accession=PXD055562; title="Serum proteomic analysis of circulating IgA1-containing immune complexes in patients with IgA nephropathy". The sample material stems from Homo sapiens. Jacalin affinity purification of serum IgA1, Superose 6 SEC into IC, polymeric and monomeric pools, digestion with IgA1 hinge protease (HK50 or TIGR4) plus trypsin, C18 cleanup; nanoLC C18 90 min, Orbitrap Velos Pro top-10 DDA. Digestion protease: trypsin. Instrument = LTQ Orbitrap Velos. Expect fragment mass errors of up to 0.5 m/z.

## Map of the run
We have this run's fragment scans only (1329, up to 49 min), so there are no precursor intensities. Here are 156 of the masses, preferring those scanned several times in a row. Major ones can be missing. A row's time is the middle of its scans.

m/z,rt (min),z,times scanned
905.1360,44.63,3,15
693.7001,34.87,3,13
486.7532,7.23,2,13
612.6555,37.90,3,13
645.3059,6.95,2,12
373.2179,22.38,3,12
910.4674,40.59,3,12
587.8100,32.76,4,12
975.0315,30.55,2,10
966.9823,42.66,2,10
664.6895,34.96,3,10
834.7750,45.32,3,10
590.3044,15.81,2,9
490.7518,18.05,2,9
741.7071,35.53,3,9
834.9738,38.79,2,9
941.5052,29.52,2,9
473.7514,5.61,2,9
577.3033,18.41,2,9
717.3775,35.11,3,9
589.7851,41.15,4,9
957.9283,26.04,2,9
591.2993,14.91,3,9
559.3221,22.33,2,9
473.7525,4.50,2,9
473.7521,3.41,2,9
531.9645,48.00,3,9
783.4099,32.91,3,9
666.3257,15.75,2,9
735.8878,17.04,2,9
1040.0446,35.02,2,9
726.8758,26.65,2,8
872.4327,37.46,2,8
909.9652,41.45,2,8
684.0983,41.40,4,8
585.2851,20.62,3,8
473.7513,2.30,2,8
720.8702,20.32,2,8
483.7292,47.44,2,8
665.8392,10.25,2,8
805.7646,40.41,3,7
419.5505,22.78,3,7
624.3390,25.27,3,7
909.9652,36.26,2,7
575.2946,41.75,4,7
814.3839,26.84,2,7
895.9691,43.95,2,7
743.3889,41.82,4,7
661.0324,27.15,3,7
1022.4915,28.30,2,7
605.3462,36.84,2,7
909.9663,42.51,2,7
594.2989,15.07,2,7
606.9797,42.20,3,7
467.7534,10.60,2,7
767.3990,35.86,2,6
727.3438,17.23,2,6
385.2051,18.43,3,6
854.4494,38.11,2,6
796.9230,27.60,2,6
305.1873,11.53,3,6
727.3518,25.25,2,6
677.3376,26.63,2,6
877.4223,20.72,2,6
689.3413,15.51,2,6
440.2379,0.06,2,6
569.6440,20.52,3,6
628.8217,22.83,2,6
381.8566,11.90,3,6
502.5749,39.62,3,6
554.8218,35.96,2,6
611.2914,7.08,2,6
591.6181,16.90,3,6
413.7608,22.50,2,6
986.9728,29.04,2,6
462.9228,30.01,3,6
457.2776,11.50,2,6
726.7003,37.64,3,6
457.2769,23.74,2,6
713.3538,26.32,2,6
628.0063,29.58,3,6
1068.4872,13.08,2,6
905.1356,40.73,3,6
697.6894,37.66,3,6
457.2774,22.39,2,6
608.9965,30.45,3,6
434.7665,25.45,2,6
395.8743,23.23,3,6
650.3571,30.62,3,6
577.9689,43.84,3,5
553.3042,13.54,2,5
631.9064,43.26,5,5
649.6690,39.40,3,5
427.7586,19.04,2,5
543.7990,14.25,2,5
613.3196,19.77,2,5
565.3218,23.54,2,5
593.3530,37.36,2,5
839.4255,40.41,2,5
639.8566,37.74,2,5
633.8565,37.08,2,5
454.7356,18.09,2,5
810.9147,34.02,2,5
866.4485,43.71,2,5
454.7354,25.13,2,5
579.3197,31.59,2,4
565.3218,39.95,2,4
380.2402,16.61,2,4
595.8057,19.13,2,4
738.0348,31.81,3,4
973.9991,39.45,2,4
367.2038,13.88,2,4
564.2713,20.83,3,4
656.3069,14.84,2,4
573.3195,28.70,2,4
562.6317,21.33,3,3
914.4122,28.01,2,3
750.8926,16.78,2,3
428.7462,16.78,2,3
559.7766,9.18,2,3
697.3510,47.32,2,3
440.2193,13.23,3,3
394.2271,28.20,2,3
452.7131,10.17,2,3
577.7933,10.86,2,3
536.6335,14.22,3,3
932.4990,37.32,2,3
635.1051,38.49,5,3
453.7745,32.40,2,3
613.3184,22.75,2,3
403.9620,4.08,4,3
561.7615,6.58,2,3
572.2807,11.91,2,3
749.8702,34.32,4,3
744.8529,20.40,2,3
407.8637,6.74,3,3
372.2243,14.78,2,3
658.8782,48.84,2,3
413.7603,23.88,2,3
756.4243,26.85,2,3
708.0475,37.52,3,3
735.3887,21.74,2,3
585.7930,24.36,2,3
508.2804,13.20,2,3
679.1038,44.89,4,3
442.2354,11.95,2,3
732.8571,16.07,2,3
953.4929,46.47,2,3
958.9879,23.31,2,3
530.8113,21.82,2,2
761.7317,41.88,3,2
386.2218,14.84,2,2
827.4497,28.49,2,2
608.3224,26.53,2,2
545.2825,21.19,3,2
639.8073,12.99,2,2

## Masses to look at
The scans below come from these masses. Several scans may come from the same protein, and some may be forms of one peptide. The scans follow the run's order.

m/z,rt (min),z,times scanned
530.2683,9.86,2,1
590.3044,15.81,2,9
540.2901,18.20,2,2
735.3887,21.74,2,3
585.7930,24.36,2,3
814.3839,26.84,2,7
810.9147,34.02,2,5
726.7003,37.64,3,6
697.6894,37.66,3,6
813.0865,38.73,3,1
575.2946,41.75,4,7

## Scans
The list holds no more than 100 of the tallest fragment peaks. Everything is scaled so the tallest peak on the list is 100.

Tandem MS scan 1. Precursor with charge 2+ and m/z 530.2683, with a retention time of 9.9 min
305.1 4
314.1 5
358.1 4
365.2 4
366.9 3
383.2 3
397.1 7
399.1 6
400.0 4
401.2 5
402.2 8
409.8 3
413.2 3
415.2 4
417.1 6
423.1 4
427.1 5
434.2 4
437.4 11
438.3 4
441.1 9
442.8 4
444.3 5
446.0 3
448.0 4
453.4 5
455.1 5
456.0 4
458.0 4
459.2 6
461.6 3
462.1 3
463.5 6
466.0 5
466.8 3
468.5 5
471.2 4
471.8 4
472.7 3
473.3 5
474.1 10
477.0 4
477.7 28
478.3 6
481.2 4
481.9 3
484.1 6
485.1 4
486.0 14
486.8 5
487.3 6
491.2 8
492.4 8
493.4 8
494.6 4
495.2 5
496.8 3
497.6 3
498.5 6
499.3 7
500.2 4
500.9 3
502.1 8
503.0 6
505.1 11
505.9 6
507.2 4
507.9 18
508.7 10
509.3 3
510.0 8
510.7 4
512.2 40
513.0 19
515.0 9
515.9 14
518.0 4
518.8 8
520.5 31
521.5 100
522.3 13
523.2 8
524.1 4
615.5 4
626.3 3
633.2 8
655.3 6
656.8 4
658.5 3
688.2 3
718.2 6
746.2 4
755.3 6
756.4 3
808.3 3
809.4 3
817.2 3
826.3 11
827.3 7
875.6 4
Identified fragments: y3 +AKS = 305.1; y5 +AE = 505.1; y6 +Q = 633.2; b3 +SPE = 314.1; b4 +L = 427.1; b6 +QA = 626.3; b7 +E = 755.3; b8 +A = 826.3; b8-H2O = 808.3; b9²⁺ or y9-H2O²⁺ = 477.7; parent-H2O²⁺ = 521.5; b7+i = 756.4; b8+i = 827.3
Top hit: SPELQAEAKS
Confidence in the match: almost certain, 99%
Protein: Apolipoprotein A-II (APOA2, P02652)

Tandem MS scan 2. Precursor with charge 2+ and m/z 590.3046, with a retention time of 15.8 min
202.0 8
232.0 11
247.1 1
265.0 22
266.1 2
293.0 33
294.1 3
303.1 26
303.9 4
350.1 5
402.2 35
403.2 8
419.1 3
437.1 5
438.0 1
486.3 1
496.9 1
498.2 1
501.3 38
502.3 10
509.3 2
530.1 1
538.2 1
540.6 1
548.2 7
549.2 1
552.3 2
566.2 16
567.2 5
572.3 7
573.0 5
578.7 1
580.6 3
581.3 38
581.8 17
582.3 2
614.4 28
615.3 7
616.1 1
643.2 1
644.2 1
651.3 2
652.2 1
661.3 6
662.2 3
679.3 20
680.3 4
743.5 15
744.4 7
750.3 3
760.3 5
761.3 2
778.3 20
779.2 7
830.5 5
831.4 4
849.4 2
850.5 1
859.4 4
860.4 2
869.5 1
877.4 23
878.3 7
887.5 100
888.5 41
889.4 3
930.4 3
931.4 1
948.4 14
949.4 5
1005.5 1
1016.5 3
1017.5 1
Identified fragments: y2 +GR = 232.0; y3 +A = 303.1; y4 +V = 402.2; y5 +V = 501.3; y6 +I = 614.4; y7 +E = 743.5; y8 +S = 830.5; y9 +G = 887.5; y10 +E = 1016.5; b2 +YE = 293.0; b3 +G = 350.1; b4 +S = 437.1; b5 +E = 566.2; b6 +I = 679.3; b7 +V = 778.3; b8 +V = 877.4; b9 +A = 948.4; b10 +G = 1005.5; b4-H2O = 419.1; b5-H2O = 548.2; b6-H2O = 661.3; b7-H2O = 760.3; b8-H2O = 859.4; b9-H2O = 930.4; a2 = 265.0; a7 = 750.3; parent-H2O²⁺ = 581.3; y4+i = 403.2; b4+i = 438.0; y5+i = 502.3; b5-H2O+i = 549.2; b5+i = 567.2; y6+i = 615.3; b6-H2O+i = 662.2; b6+i = 680.3; y7+i = 744.4; b7-H2O+i = 761.3; b7+i = 779.2; y8+i = 831.4; b8-H2O+i = 860.4; b8+i = 878.3; y9+i = 888.5; b9-H2O+i = 931.4; b9+i = 949.4; y10+i = 1017.5
Top hit: YEGSEIVVAGR
Confidence in the match: almost certain, 99%
Protein: Inter-alpha-trypsin inhibitor heavy chain H1 (ITIH1, P19827)

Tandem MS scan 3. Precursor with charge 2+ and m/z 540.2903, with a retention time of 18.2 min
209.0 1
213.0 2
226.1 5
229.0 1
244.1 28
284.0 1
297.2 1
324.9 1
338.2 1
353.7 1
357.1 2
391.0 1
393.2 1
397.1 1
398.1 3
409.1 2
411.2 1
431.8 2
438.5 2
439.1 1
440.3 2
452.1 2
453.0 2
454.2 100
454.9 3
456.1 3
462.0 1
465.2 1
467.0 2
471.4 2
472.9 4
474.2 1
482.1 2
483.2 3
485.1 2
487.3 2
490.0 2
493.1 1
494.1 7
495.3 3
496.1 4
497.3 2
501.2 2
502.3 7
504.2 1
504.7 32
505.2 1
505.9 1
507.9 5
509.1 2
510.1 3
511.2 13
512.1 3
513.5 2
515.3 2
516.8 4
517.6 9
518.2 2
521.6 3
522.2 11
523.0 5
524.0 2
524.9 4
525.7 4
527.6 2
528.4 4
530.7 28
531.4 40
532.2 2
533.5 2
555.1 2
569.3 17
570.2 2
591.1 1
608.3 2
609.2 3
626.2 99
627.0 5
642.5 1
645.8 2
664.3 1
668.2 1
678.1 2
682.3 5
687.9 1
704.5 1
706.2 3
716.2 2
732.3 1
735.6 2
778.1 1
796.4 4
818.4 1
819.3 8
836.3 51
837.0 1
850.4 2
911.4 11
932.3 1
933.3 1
Identified fragments: y2 +PK = 244.1; y4 +PI = 454.2; y5 +D = 569.3; y6 +L = 682.3; y7 +N = 796.4; y8 +D = 911.4; y9²⁺ +P = 504.7; b4 = 398.1; b5 +L = 511.2; b6 +D = 626.2; b8 +PI = 836.3; y2-H2O = 226.1; b5-NH3 = 494.1; b6-H2O = 608.3; b6-NH3 = 609.2; b7-NH3 = 706.2; b8-NH3 = 819.3; a5 = 483.2; parent-H2O²⁺ = 531.4; b5+i = 512.1; y5+i = 570.2
Top hit: APDNLDPIPK
Confidence in the match: almost certain, 99%
Protein: Inter-alpha-trypsin inhibitor heavy chain H2 (ITIH2, P19823)

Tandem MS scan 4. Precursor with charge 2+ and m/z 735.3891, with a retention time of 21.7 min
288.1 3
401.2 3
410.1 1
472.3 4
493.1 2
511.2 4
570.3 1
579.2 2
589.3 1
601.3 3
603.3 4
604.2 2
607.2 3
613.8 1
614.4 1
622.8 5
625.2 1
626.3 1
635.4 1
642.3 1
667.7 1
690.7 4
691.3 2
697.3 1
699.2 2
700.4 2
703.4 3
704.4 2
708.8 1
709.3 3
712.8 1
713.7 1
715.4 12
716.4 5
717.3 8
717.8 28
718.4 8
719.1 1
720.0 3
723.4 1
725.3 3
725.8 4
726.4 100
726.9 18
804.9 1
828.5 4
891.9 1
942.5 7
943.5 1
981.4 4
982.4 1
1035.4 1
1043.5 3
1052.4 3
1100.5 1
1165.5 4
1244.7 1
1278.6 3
Identified fragments: y2 +LR = 288.1; y3 +L = 401.2; y4 +A = 472.3; y5 +E = 601.3; y6 +N = 715.4; y7 +I = 828.5; y8 +N = 942.5; y9 +T = 1043.5; y12²⁺ +SGG = 622.8; b7 = 642.3; b6-NH3 = 511.2; b10-NH3 = 981.4; b11-NH3 = 1052.4; b12-NH3 = 1165.5; b13-NH3 = 1278.6; parent-H2O²⁺ = 726.4; y6+i = 716.4; y8+i = 943.5; b10-NH3+i = 982.4
Top hit: QPSGGTNINEALLR
Confidence in the match: almost certain, 99%
Protein: Inter-alpha-trypsin inhibitor heavy chain H2 (ITIH2, P19823)

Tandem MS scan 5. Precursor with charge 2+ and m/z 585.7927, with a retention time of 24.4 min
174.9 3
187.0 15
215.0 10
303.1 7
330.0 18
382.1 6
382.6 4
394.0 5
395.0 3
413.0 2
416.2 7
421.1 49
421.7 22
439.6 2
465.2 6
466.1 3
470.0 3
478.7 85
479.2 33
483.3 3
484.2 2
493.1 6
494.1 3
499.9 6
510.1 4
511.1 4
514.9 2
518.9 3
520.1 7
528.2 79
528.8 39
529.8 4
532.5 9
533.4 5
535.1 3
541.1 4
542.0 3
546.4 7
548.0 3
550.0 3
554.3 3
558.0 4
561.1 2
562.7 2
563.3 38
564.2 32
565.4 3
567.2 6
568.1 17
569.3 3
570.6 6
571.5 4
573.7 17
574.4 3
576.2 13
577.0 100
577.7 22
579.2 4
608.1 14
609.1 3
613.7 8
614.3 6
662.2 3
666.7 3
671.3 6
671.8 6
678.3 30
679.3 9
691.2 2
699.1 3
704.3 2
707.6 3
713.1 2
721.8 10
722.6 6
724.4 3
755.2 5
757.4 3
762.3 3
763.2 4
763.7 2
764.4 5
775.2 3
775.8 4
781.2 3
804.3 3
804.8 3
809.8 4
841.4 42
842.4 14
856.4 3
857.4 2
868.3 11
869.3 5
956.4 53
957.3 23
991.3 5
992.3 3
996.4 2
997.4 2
Identified fragments: y2 +KR = 303.1; y3 +L = 416.2; y4 +F = 563.3; y5 +D = 678.3; y6 +Y = 841.4; y6²⁺ = 421.1; y7 +D = 956.4; y7²⁺ = 478.7; y8²⁺ +V = 528.2; b2 +DV = 215.0; b3 +D = 330.0; b4 +Y = 493.1; b5 +D = 608.1; b6 +F = 755.2; b7 +L = 868.3; b8 +K = 996.4; a2 = 187.0; parent-H2O²⁺ = 577.0; parent-NH3²⁺ = 577.7; b5+i = 609.1; y5+i = 679.3; y6+i = 842.4; b7+i = 869.3; y7+i = 957.3
Top hit: DVDYDFLKR
Confidence in the match: almost certain, 99%
Protein: Inter-alpha-trypsin inhibitor heavy chain H2 (ITIH2, P19823)

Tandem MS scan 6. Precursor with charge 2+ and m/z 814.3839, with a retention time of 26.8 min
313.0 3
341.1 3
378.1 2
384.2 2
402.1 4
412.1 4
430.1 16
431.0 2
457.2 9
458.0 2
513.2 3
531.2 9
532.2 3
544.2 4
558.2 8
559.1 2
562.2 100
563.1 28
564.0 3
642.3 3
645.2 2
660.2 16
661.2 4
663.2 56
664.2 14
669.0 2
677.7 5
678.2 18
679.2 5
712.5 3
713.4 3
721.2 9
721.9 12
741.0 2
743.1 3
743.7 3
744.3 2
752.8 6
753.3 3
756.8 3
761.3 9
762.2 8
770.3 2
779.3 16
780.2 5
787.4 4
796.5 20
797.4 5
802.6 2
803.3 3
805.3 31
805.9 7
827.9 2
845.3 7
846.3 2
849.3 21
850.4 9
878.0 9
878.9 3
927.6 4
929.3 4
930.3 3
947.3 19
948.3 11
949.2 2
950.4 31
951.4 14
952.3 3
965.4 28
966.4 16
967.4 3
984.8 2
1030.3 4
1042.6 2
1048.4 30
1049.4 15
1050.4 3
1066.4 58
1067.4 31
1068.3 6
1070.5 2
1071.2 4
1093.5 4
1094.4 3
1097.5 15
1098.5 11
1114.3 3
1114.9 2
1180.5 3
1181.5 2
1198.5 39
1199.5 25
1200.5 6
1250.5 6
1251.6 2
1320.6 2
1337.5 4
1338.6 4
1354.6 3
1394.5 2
Identified fragments: y4 = 378.1; y6 +PS = 562.2; y7 +T = 663.2; y8 +W = 849.3; y9 +T = 950.4; y10 +F = 1097.5; y11 +T = 1198.5; y13 +GV = 1354.6; y14²⁺ +S = 721.2; y15²⁺ +A = 756.8; b5 = 430.1; b6 +T = 531.2; b7 +F = 678.2; b8 +T = 779.3; b9 +W = 965.4; b10 +T = 1066.4; b12 +PS = 1250.5; b13 +S = 1337.5; b14 +G = 1394.5; y6-H2O = 544.2; y7-H2O = 645.2; y11-H2O = 1180.5; b4-H2O = 313.0; b5-H2O = 412.1; b6-H2O = 513.2; b7-H2O = 660.2; b8-H2O = 761.3; b9-H2O = 947.3; b10-H2O = 1048.4; a5 = 402.1; parent-H2O²⁺ = 805.3; b5+i = 431.0; b6+i = 532.2; y6+i = 563.1; y7+i = 664.2; b7+i = 679.2; b8+i = 780.2; y8+i = 850.4; b9-H2O+i = 948.3; y9+i = 951.4; b9+i = 966.4; b10-H2O+i = 1049.4; b10+i = 1067.4; y10+i = 1098.5; y11+i = 1199.5; b12+i = 1251.6; b13+i = 1338.6
Top hit: DASGVTFTWTPSSGKS
Confidence in the match: almost certain, 99%
Protein: Immunoglobulin heavy constant alpha 1 (IGHA1, P01876)

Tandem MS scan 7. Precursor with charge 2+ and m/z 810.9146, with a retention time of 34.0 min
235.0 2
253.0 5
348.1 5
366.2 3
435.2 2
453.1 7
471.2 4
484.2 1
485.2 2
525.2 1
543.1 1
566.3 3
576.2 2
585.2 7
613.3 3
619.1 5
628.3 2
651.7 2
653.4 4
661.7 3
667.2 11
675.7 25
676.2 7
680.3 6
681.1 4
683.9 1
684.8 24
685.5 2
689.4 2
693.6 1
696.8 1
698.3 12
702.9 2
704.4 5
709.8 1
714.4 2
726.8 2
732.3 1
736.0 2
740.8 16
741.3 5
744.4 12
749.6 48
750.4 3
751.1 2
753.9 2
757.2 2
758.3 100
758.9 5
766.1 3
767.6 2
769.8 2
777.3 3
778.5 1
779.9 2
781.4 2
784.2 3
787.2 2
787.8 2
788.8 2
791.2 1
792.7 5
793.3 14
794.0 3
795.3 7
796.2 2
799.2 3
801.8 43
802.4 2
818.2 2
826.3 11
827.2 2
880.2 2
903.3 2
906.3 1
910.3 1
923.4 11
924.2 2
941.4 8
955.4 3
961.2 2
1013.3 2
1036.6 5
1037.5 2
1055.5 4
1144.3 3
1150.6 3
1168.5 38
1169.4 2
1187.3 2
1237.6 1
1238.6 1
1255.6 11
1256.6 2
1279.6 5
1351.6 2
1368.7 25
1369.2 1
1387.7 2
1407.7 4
Identified fragments: y2 +FS = 253.0; y3 +L = 366.2; y5 +IS = 566.3; y7 +DN = 795.3; y8 +Q = 923.4; y9 +I = 1036.6; y11 +EN = 1279.6; y12 +K = 1407.7; y12²⁺ = 704.4; b4 = 471.2; b5 +N = 585.2; b6 +I = 698.3; b7 +Q = 826.3; b8 +D = 941.4; b9 +N = 1055.5; b10 +I = 1168.5; b11 +S = 1255.6; b12 +L = 1368.7; b12²⁺ = 684.8; b13²⁺ +F = 758.3; y2-H2O = 235.0; y3-H2O = 348.1; y4-H2O = 435.2; y7-H2O = 777.3; parent-H2O²⁺ = 801.8; y7-H2O+i = 778.5; y7+i = 796.2; b7+i = 827.2; b10+i = 1169.4; b11+i = 1256.6
Top hit: NVKENIQDNISLFS
Confidence in the match: almost certain, 99%
Protein: Inter-alpha-trypsin inhibitor heavy chain H2 (ITIH2, P19823)

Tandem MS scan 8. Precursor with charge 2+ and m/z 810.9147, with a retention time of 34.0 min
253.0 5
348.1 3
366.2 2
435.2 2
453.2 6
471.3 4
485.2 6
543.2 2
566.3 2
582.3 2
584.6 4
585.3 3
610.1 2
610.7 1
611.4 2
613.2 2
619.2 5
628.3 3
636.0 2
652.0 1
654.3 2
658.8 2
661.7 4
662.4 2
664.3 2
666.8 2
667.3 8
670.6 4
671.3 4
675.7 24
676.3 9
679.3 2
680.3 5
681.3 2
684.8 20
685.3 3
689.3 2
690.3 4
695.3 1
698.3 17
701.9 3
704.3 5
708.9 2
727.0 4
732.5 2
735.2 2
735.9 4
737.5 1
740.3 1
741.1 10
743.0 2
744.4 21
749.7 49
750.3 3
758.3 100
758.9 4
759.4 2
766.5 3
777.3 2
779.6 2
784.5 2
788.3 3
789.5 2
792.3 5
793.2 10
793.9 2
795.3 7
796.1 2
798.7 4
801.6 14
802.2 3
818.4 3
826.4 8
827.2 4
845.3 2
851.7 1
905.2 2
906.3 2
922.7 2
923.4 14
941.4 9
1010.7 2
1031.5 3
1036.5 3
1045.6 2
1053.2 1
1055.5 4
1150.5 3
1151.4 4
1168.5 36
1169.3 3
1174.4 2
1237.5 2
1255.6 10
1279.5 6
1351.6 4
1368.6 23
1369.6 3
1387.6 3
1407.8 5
Same precursor as scan 7 and at about the same time. The peaks in common include scan 7's y3, y5, y7, y8, y9, y11, y12 and y12²⁺.
Identified fragments: y2 +FS = 253.0; y3 +L = 366.2; y5 +IS = 566.3; y7 +DN = 795.3; y8 +Q = 923.4; y9 +I = 1036.5; y11 +EN = 1279.5; y12 +K = 1407.8; y12²⁺ = 704.3; b5 = 585.3; b6 +I = 698.3; b7 +Q = 826.4; b8 +D = 941.4; b9 +N = 1055.5; b10 +I = 1168.5; b11 +S = 1255.6; b12 +L = 1368.6; b12²⁺ = 684.8; b13²⁺ +F = 758.3; y3-H2O = 348.1; y6-H2O = 662.4; y7-H2O = 777.3; b10-NH3 = 1151.4; b11-H2O = 1237.5; b12-NH3 = 1351.6; parent-H2O²⁺ = 801.6; y7+i = 796.1; b7+i = 827.2; b12+i = 1369.6
Top hit: NVKENIQDNISLFS
Confidence in the match: almost certain, 99%
Protein: Inter-alpha-trypsin inhibitor heavy chain H2 (ITIH2, P19823)

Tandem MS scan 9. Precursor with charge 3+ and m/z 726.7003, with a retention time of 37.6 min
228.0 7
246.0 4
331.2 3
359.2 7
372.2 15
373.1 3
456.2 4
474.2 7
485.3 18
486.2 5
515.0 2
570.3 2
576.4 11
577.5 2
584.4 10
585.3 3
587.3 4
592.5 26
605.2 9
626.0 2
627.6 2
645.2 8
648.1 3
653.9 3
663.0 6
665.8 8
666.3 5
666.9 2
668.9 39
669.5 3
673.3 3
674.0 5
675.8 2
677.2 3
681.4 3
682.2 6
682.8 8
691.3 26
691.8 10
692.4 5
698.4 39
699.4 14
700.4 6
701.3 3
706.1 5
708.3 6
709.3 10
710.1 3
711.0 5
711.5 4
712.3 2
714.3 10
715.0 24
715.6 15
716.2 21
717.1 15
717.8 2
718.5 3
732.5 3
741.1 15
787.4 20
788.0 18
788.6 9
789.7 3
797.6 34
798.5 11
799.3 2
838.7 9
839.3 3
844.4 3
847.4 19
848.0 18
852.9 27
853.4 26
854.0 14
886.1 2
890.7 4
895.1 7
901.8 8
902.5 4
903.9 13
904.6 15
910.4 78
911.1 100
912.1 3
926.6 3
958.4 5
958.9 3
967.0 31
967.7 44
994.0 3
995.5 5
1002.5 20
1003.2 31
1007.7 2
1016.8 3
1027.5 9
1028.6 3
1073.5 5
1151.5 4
Identified fragments: y4 = 372.2; y5 +L = 485.3; y6 +V = 584.4; y7 +N = 698.4; y8 +V = 797.6; y9 +E = 926.6; y10 +T = 1027.5; y11²⁺ +R = 592.5; y12²⁺ +F = 665.8; y14²⁺ +EN = 787.4; y15²⁺ +M = 852.9; y16²⁺ +D = 910.4; y17²⁺ +L = 967.0; y18²⁺ +A = 1002.5; y18³⁺ = 668.9; b3 +SSA = 246.0; b4 +L = 359.2; b5 +D = 474.2; b6 +M = 605.2; b9 +ENF = 995.5; b10 +R = 1151.5; b10²⁺ = 576.4; b12²⁺ +TE = 691.3; b13²⁺ +V = 741.1; b15²⁺ +NV = 847.4; b16²⁺ +L = 903.9; y7-NH3 = 681.4; b3-H2O = 228.0; b5-H2O = 456.2; y4+i = 373.1; y5+i = 486.2; y6+i = 585.3; y7+i = 699.4; y8+i = 798.5; y10+i = 1028.6
Top hit: SSALDMENFRTEVNVLPGAK
Confidence in the match: almost certain, 99%
Protein: Inter-alpha-trypsin inhibitor heavy chain H2 (ITIH2, P19823)

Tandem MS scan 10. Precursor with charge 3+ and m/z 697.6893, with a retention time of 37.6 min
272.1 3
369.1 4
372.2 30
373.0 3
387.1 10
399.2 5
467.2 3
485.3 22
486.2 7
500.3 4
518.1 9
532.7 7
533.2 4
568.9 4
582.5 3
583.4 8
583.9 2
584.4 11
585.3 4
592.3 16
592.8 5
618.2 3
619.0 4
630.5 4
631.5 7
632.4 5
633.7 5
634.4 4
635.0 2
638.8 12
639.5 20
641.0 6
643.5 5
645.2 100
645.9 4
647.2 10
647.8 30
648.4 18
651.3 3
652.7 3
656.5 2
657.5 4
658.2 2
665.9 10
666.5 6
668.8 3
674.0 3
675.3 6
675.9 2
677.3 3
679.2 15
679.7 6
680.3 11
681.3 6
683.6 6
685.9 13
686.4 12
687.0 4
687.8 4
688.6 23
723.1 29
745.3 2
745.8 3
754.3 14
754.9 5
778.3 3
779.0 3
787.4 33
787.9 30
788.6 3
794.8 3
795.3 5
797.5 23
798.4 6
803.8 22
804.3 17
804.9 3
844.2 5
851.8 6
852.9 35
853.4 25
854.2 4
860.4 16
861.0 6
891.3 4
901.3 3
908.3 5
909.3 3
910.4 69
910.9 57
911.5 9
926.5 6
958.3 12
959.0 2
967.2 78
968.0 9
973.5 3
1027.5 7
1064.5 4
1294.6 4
Against scan 9, this peptide measures about 87.03 Da lighter. Shared peaks include scan 9's y9, y10, y11²⁺, y12²⁺, y14²⁺, y15²⁺, y16²⁺ and y17²⁺. Moved by the same mass: scan 9's b4 to 272.1 (b3 here), b5 to 387.1 (b4 here), b6 to 518.1 (b5 here), b9 to 908.3 (b8 here), b10 to 1064.5 (b9 here).
Identified fragments: y4 = 372.2; y5 +L = 485.3; y6 +V = 584.4; y8 +VN = 797.5; y9 +E = 926.5; y10 +T = 1027.5; y11²⁺ +R = 592.3; y12²⁺ +F = 665.9; y13²⁺ +N = 723.1; y14²⁺ +E = 787.4; y15²⁺ +M = 852.9; y16²⁺ +D = 910.4; y17²⁺ +L = 967.2; y17³⁺ = 645.2; b3 +SAL = 272.1; b4 +D = 387.1; b5 +M = 518.1; b6 +E = 647.2; b8 +NF = 908.3; b9 +R = 1064.5; b11 +TE = 1294.6; b11²⁺ = 647.8; b13²⁺ +VN = 754.3; b14²⁺ +V = 803.8; b15²⁺ +L = 860.4; b4-H2O = 369.1; b11-H2O²⁺ = 638.8; b10²⁺ or y11-H2O²⁺ = 583.4; y4+i = 373.0; y5+i = 486.2; y6+i = 585.3; y8+i = 798.4; b8+i = 909.3
Top hit: SALDMENFRTEVNVLPGAK
Confidence in the match: almost certain, 99%
Protein: Inter-alpha-trypsin inhibitor heavy chain H2 (ITIH2, P19823)

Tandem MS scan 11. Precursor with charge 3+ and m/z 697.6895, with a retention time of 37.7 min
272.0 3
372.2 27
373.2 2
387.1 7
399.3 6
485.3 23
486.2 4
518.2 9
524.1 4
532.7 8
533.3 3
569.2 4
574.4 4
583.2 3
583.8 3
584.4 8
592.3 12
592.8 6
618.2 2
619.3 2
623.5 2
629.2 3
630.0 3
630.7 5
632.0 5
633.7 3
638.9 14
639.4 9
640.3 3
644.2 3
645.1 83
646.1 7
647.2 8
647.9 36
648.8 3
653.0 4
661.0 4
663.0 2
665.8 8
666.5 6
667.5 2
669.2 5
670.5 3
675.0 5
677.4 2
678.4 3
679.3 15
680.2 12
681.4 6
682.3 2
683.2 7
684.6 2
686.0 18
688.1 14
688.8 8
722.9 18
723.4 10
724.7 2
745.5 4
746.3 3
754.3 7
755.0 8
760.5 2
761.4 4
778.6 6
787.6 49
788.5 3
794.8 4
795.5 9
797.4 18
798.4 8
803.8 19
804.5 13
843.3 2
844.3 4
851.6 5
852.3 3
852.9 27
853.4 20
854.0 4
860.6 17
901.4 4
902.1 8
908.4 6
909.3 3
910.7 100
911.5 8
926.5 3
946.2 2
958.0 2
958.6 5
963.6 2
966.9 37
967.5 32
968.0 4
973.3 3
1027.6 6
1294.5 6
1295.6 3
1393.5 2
Same precursor as scan 10 and at about the same time. Shared peaks include scan 10's y11²⁺, y12²⁺, y13²⁺, y14²⁺, y15²⁺, y16²⁺, y17²⁺ and y17³⁺.
Identified fragments: y4 = 372.2; y5 +L = 485.3; y6 +V = 584.4; y8 +VN = 797.4; y9 +E = 926.5; y10 +T = 1027.6; y11²⁺ +R = 592.3; y12²⁺ +F = 665.8; y13²⁺ +N = 722.9; y14²⁺ +E = 787.6; y15²⁺ +M = 852.9; y16²⁺ +D = 910.7; y17²⁺ +L = 966.9; y17³⁺ = 645.1; b3 +SAL = 272.0; b4 +D = 387.1; b5 +M = 518.2; b6 +E = 647.2; b7 +N = 761.4; b8 +F = 908.4; b9²⁺ +R = 532.7; b11 +TE = 1294.5; b11²⁺ = 647.9; b12 +V = 1393.5; b13²⁺ +N = 754.3; b14²⁺ +V = 803.8; b15²⁺ +L = 860.6; b6-H2O = 629.2; b11-H2O²⁺ = 638.9; y4+i = 373.2; y5+i = 486.2; y8+i = 798.4; b8+i = 909.3; b11+i = 1295.6
Top hit: SALDMENFRTEVNVLPGAK
Confidence in the match: almost certain, 99%
Protein: Inter-alpha-trypsin inhibitor heavy chain H2 (ITIH2, P19823)

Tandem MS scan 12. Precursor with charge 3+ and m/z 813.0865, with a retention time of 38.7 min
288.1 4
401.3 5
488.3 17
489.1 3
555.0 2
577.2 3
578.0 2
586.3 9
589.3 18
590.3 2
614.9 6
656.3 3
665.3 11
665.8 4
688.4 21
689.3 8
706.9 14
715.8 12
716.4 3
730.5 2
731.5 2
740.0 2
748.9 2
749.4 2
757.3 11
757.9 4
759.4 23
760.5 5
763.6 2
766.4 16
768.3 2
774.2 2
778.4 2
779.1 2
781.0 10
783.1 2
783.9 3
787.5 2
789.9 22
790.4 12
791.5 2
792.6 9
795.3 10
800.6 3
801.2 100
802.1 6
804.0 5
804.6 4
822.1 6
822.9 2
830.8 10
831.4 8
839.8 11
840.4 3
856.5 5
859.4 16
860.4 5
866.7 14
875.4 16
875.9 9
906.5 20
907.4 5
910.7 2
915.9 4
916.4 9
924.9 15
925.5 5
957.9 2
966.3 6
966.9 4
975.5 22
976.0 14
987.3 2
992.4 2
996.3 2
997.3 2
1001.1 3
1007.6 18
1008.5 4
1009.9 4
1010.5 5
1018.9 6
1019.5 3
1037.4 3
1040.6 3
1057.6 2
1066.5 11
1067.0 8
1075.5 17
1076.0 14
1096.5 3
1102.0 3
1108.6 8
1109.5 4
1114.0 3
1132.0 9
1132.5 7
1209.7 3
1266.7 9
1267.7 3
Identified fragments: y3 +ILR = 401.3; y4 +S = 488.3; y5 +T = 589.3; y6 +V = 688.4; y7 +A = 759.4; y8 +F = 906.5; y9 +T = 1007.6; y10 +T = 1108.6; y11 +T = 1209.7; y12 +G = 1266.7; y15²⁺ +PSQ = 789.9; b2 +TW = 288.1; b7 = 859.4; b10²⁺ +PSQ = 586.3; b11²⁺ +G = 614.9; b12²⁺ +T = 665.3; b13²⁺ +T = 715.8; b14²⁺ +T = 766.4; b15²⁺ +F = 839.8; b16²⁺ +A = 875.4; b17²⁺ +V = 924.9; b18²⁺ +T = 975.5; b21²⁺ +SIL = 1132.0; y15-H2O²⁺ = 781.0; b13-H2O²⁺ = 706.9; b14-H2O²⁺ = 757.3; b17-NH3²⁺ or b17-H2O²⁺ = 916.4; b20-H2O²⁺ or y20-H2O²⁺ = 1066.5; y20²⁺ or b20²⁺ = 1075.5; y4+i = 489.1; y5+i = 590.3; y6+i = 689.3; y7+i = 760.5; b7+i = 860.4; y8+i = 907.4; y9+i = 1008.5; y10+i = 1109.5; y12+i = 1267.7
Top hit: TWASRQEPSQGTTTFAVTSILR
Confidence in the match: almost certain, 99%
Protein: Immunoglobulin heavy constant alpha 1 (IGHA1, P01876)

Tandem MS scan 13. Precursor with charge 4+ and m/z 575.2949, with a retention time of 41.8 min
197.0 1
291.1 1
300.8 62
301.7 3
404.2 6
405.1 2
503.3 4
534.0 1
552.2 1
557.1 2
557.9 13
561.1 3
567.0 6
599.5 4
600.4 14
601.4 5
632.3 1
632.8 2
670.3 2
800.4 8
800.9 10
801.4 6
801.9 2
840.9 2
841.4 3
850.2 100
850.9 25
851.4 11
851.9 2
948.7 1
Identified fragments: y4 = 404.2; y5 +V = 503.3; y6 +P = 600.4; y6²⁺ = 300.8; b14²⁺ = 800.4; b15²⁺ +V = 850.2; b15³⁺ = 567.0; b16³⁺ +P = 599.5; b15-H2O²⁺ = 840.9; y4+i = 405.1; y6+i = 601.4
Top hit: FLHVPDTFEGHFDGVPVISKG
Confidence in the match: highly likely, 90%
Protein: Inter-alpha-trypsin inhibitor heavy chain H2 (ITIH2, P19823)

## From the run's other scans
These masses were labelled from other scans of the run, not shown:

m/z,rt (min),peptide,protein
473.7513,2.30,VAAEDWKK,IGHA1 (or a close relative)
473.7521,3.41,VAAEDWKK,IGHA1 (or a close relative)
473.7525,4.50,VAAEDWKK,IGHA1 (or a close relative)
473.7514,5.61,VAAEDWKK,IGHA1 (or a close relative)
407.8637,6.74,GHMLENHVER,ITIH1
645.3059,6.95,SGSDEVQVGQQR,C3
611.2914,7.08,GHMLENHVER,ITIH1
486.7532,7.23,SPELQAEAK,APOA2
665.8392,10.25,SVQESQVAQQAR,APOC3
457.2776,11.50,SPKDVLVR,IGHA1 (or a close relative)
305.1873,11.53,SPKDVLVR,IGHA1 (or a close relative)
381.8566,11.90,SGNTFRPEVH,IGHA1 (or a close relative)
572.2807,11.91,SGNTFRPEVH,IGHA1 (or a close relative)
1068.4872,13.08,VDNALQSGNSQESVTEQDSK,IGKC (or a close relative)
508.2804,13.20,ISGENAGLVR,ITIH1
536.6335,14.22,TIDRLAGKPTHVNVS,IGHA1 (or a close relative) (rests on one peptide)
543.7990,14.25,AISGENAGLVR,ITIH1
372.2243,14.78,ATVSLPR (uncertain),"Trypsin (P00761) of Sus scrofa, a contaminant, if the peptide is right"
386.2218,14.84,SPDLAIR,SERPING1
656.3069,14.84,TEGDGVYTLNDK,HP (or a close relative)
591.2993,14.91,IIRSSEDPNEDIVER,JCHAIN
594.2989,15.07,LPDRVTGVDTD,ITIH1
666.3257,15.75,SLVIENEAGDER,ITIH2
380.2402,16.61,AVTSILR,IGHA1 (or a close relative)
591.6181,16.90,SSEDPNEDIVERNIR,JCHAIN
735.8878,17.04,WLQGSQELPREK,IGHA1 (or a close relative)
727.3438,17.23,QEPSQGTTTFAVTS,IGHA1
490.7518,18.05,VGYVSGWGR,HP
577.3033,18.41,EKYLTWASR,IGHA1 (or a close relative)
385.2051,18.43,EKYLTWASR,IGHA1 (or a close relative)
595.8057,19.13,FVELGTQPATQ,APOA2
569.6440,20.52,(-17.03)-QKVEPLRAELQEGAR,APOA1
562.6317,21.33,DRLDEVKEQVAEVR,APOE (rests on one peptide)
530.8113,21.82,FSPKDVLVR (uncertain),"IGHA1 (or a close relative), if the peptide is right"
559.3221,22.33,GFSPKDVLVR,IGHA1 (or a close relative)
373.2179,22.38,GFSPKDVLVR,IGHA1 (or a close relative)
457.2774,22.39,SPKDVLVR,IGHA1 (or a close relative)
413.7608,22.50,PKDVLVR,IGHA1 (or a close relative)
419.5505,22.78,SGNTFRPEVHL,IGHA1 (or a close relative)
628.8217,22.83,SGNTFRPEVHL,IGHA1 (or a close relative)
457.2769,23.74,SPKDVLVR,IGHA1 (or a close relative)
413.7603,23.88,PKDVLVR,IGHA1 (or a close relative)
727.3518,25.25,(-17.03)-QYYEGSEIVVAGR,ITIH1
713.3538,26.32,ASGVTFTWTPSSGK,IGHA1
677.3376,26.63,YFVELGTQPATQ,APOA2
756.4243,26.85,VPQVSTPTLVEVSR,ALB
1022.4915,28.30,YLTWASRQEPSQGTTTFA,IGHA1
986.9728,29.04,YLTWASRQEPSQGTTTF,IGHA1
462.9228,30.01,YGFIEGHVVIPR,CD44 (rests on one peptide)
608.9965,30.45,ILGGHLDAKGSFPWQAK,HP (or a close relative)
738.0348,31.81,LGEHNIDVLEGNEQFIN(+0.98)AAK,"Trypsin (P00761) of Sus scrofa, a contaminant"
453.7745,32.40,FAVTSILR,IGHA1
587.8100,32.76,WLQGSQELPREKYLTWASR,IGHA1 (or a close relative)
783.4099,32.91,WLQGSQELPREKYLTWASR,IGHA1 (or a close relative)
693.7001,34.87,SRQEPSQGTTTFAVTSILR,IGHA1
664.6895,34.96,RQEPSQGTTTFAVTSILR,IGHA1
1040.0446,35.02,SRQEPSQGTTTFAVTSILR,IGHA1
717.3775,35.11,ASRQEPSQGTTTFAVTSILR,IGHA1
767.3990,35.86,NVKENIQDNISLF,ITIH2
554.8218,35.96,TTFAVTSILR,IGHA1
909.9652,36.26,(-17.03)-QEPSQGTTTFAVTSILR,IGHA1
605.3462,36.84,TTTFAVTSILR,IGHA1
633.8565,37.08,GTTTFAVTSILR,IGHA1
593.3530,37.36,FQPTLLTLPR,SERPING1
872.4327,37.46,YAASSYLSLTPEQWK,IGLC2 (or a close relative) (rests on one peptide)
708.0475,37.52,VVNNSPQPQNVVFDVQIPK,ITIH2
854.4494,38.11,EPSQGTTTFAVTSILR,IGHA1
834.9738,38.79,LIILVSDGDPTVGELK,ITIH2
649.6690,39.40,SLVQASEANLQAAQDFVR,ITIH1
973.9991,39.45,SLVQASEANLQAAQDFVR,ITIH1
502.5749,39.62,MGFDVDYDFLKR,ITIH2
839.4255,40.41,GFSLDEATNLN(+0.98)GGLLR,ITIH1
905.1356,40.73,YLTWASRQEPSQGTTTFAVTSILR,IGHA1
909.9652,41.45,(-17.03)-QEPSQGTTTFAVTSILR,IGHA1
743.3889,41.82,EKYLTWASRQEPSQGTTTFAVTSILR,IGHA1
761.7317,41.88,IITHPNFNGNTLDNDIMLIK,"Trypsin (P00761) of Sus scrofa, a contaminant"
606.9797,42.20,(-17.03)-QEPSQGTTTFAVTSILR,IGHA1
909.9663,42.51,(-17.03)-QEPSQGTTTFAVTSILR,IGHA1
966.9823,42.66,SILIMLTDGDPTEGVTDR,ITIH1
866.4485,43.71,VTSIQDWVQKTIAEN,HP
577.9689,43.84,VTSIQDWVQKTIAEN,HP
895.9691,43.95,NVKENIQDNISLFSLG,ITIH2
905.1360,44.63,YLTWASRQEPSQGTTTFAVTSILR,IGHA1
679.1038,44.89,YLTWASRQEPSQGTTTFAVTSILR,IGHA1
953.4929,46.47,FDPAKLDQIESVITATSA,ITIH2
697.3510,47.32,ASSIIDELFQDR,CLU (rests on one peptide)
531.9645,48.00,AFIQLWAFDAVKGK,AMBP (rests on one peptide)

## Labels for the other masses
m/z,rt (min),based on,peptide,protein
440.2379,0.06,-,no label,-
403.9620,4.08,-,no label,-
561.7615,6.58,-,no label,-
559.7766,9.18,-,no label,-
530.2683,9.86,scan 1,SPELQAEAKS,APOA2
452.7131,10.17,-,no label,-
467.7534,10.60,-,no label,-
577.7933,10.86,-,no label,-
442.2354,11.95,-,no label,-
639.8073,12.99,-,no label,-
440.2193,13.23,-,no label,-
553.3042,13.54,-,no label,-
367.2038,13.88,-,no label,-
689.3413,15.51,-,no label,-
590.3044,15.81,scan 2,YEGSEIVVAGR,ITIH1
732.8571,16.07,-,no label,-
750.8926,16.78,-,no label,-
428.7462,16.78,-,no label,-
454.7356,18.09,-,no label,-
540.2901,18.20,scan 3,APDNLDPIPK,ITIH2
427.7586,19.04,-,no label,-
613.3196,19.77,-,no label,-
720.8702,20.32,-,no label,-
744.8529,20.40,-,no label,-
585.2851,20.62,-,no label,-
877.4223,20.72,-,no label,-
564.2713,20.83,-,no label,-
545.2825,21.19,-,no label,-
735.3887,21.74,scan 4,QPSGGTNINEALLR,ITIH2
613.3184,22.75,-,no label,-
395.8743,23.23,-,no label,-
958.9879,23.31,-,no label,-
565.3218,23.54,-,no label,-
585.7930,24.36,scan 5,DVDYDFLKR,ITIH2
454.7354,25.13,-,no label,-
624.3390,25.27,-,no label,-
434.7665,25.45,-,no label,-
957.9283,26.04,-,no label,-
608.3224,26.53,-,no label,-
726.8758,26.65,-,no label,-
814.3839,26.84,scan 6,DASGVTFTWTPSSGKS,IGHA1
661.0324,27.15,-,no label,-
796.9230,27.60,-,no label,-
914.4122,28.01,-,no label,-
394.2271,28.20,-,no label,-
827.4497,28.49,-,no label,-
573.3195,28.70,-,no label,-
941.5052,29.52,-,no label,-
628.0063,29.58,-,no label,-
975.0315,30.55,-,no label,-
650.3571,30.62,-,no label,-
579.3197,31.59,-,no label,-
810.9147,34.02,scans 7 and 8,NVKENIQDNISLFS,ITIH2
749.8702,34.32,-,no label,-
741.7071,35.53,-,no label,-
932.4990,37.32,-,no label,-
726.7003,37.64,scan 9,SSALDMENFRTEVNVLPGAK,ITIH2
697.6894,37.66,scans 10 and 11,SALDMENFRTEVNVLPGAK,ITIH2
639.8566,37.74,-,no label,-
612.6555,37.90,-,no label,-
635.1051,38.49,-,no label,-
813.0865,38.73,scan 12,TWASRQEPSQGTTTFAVTSILR,IGHA1
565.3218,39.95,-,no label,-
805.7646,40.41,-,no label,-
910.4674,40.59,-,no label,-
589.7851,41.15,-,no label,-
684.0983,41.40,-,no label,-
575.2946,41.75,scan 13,FLHVPDTFEGHFDGVPVISKG,ITIH2
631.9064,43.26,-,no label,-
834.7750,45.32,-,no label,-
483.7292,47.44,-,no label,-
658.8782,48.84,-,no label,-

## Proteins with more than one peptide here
- Scans 3, 4, 5, 7, 8, 9, 10, 11 and 13: 7 peptides of Inter-alpha-trypsin inhibitor heavy chain H2 (ITIH2, P19823). These scans cover residues 157-176, 223-243, 300-309, 381-394, 437-450 and 456-464 of its 946 residues.
- Scans 6 and 12: 2 peptides of Immunoglobulin heavy constant alpha 1 (IGHA1, P01876). These scans cover residues 154-169 and 278-299 of its 398 residues.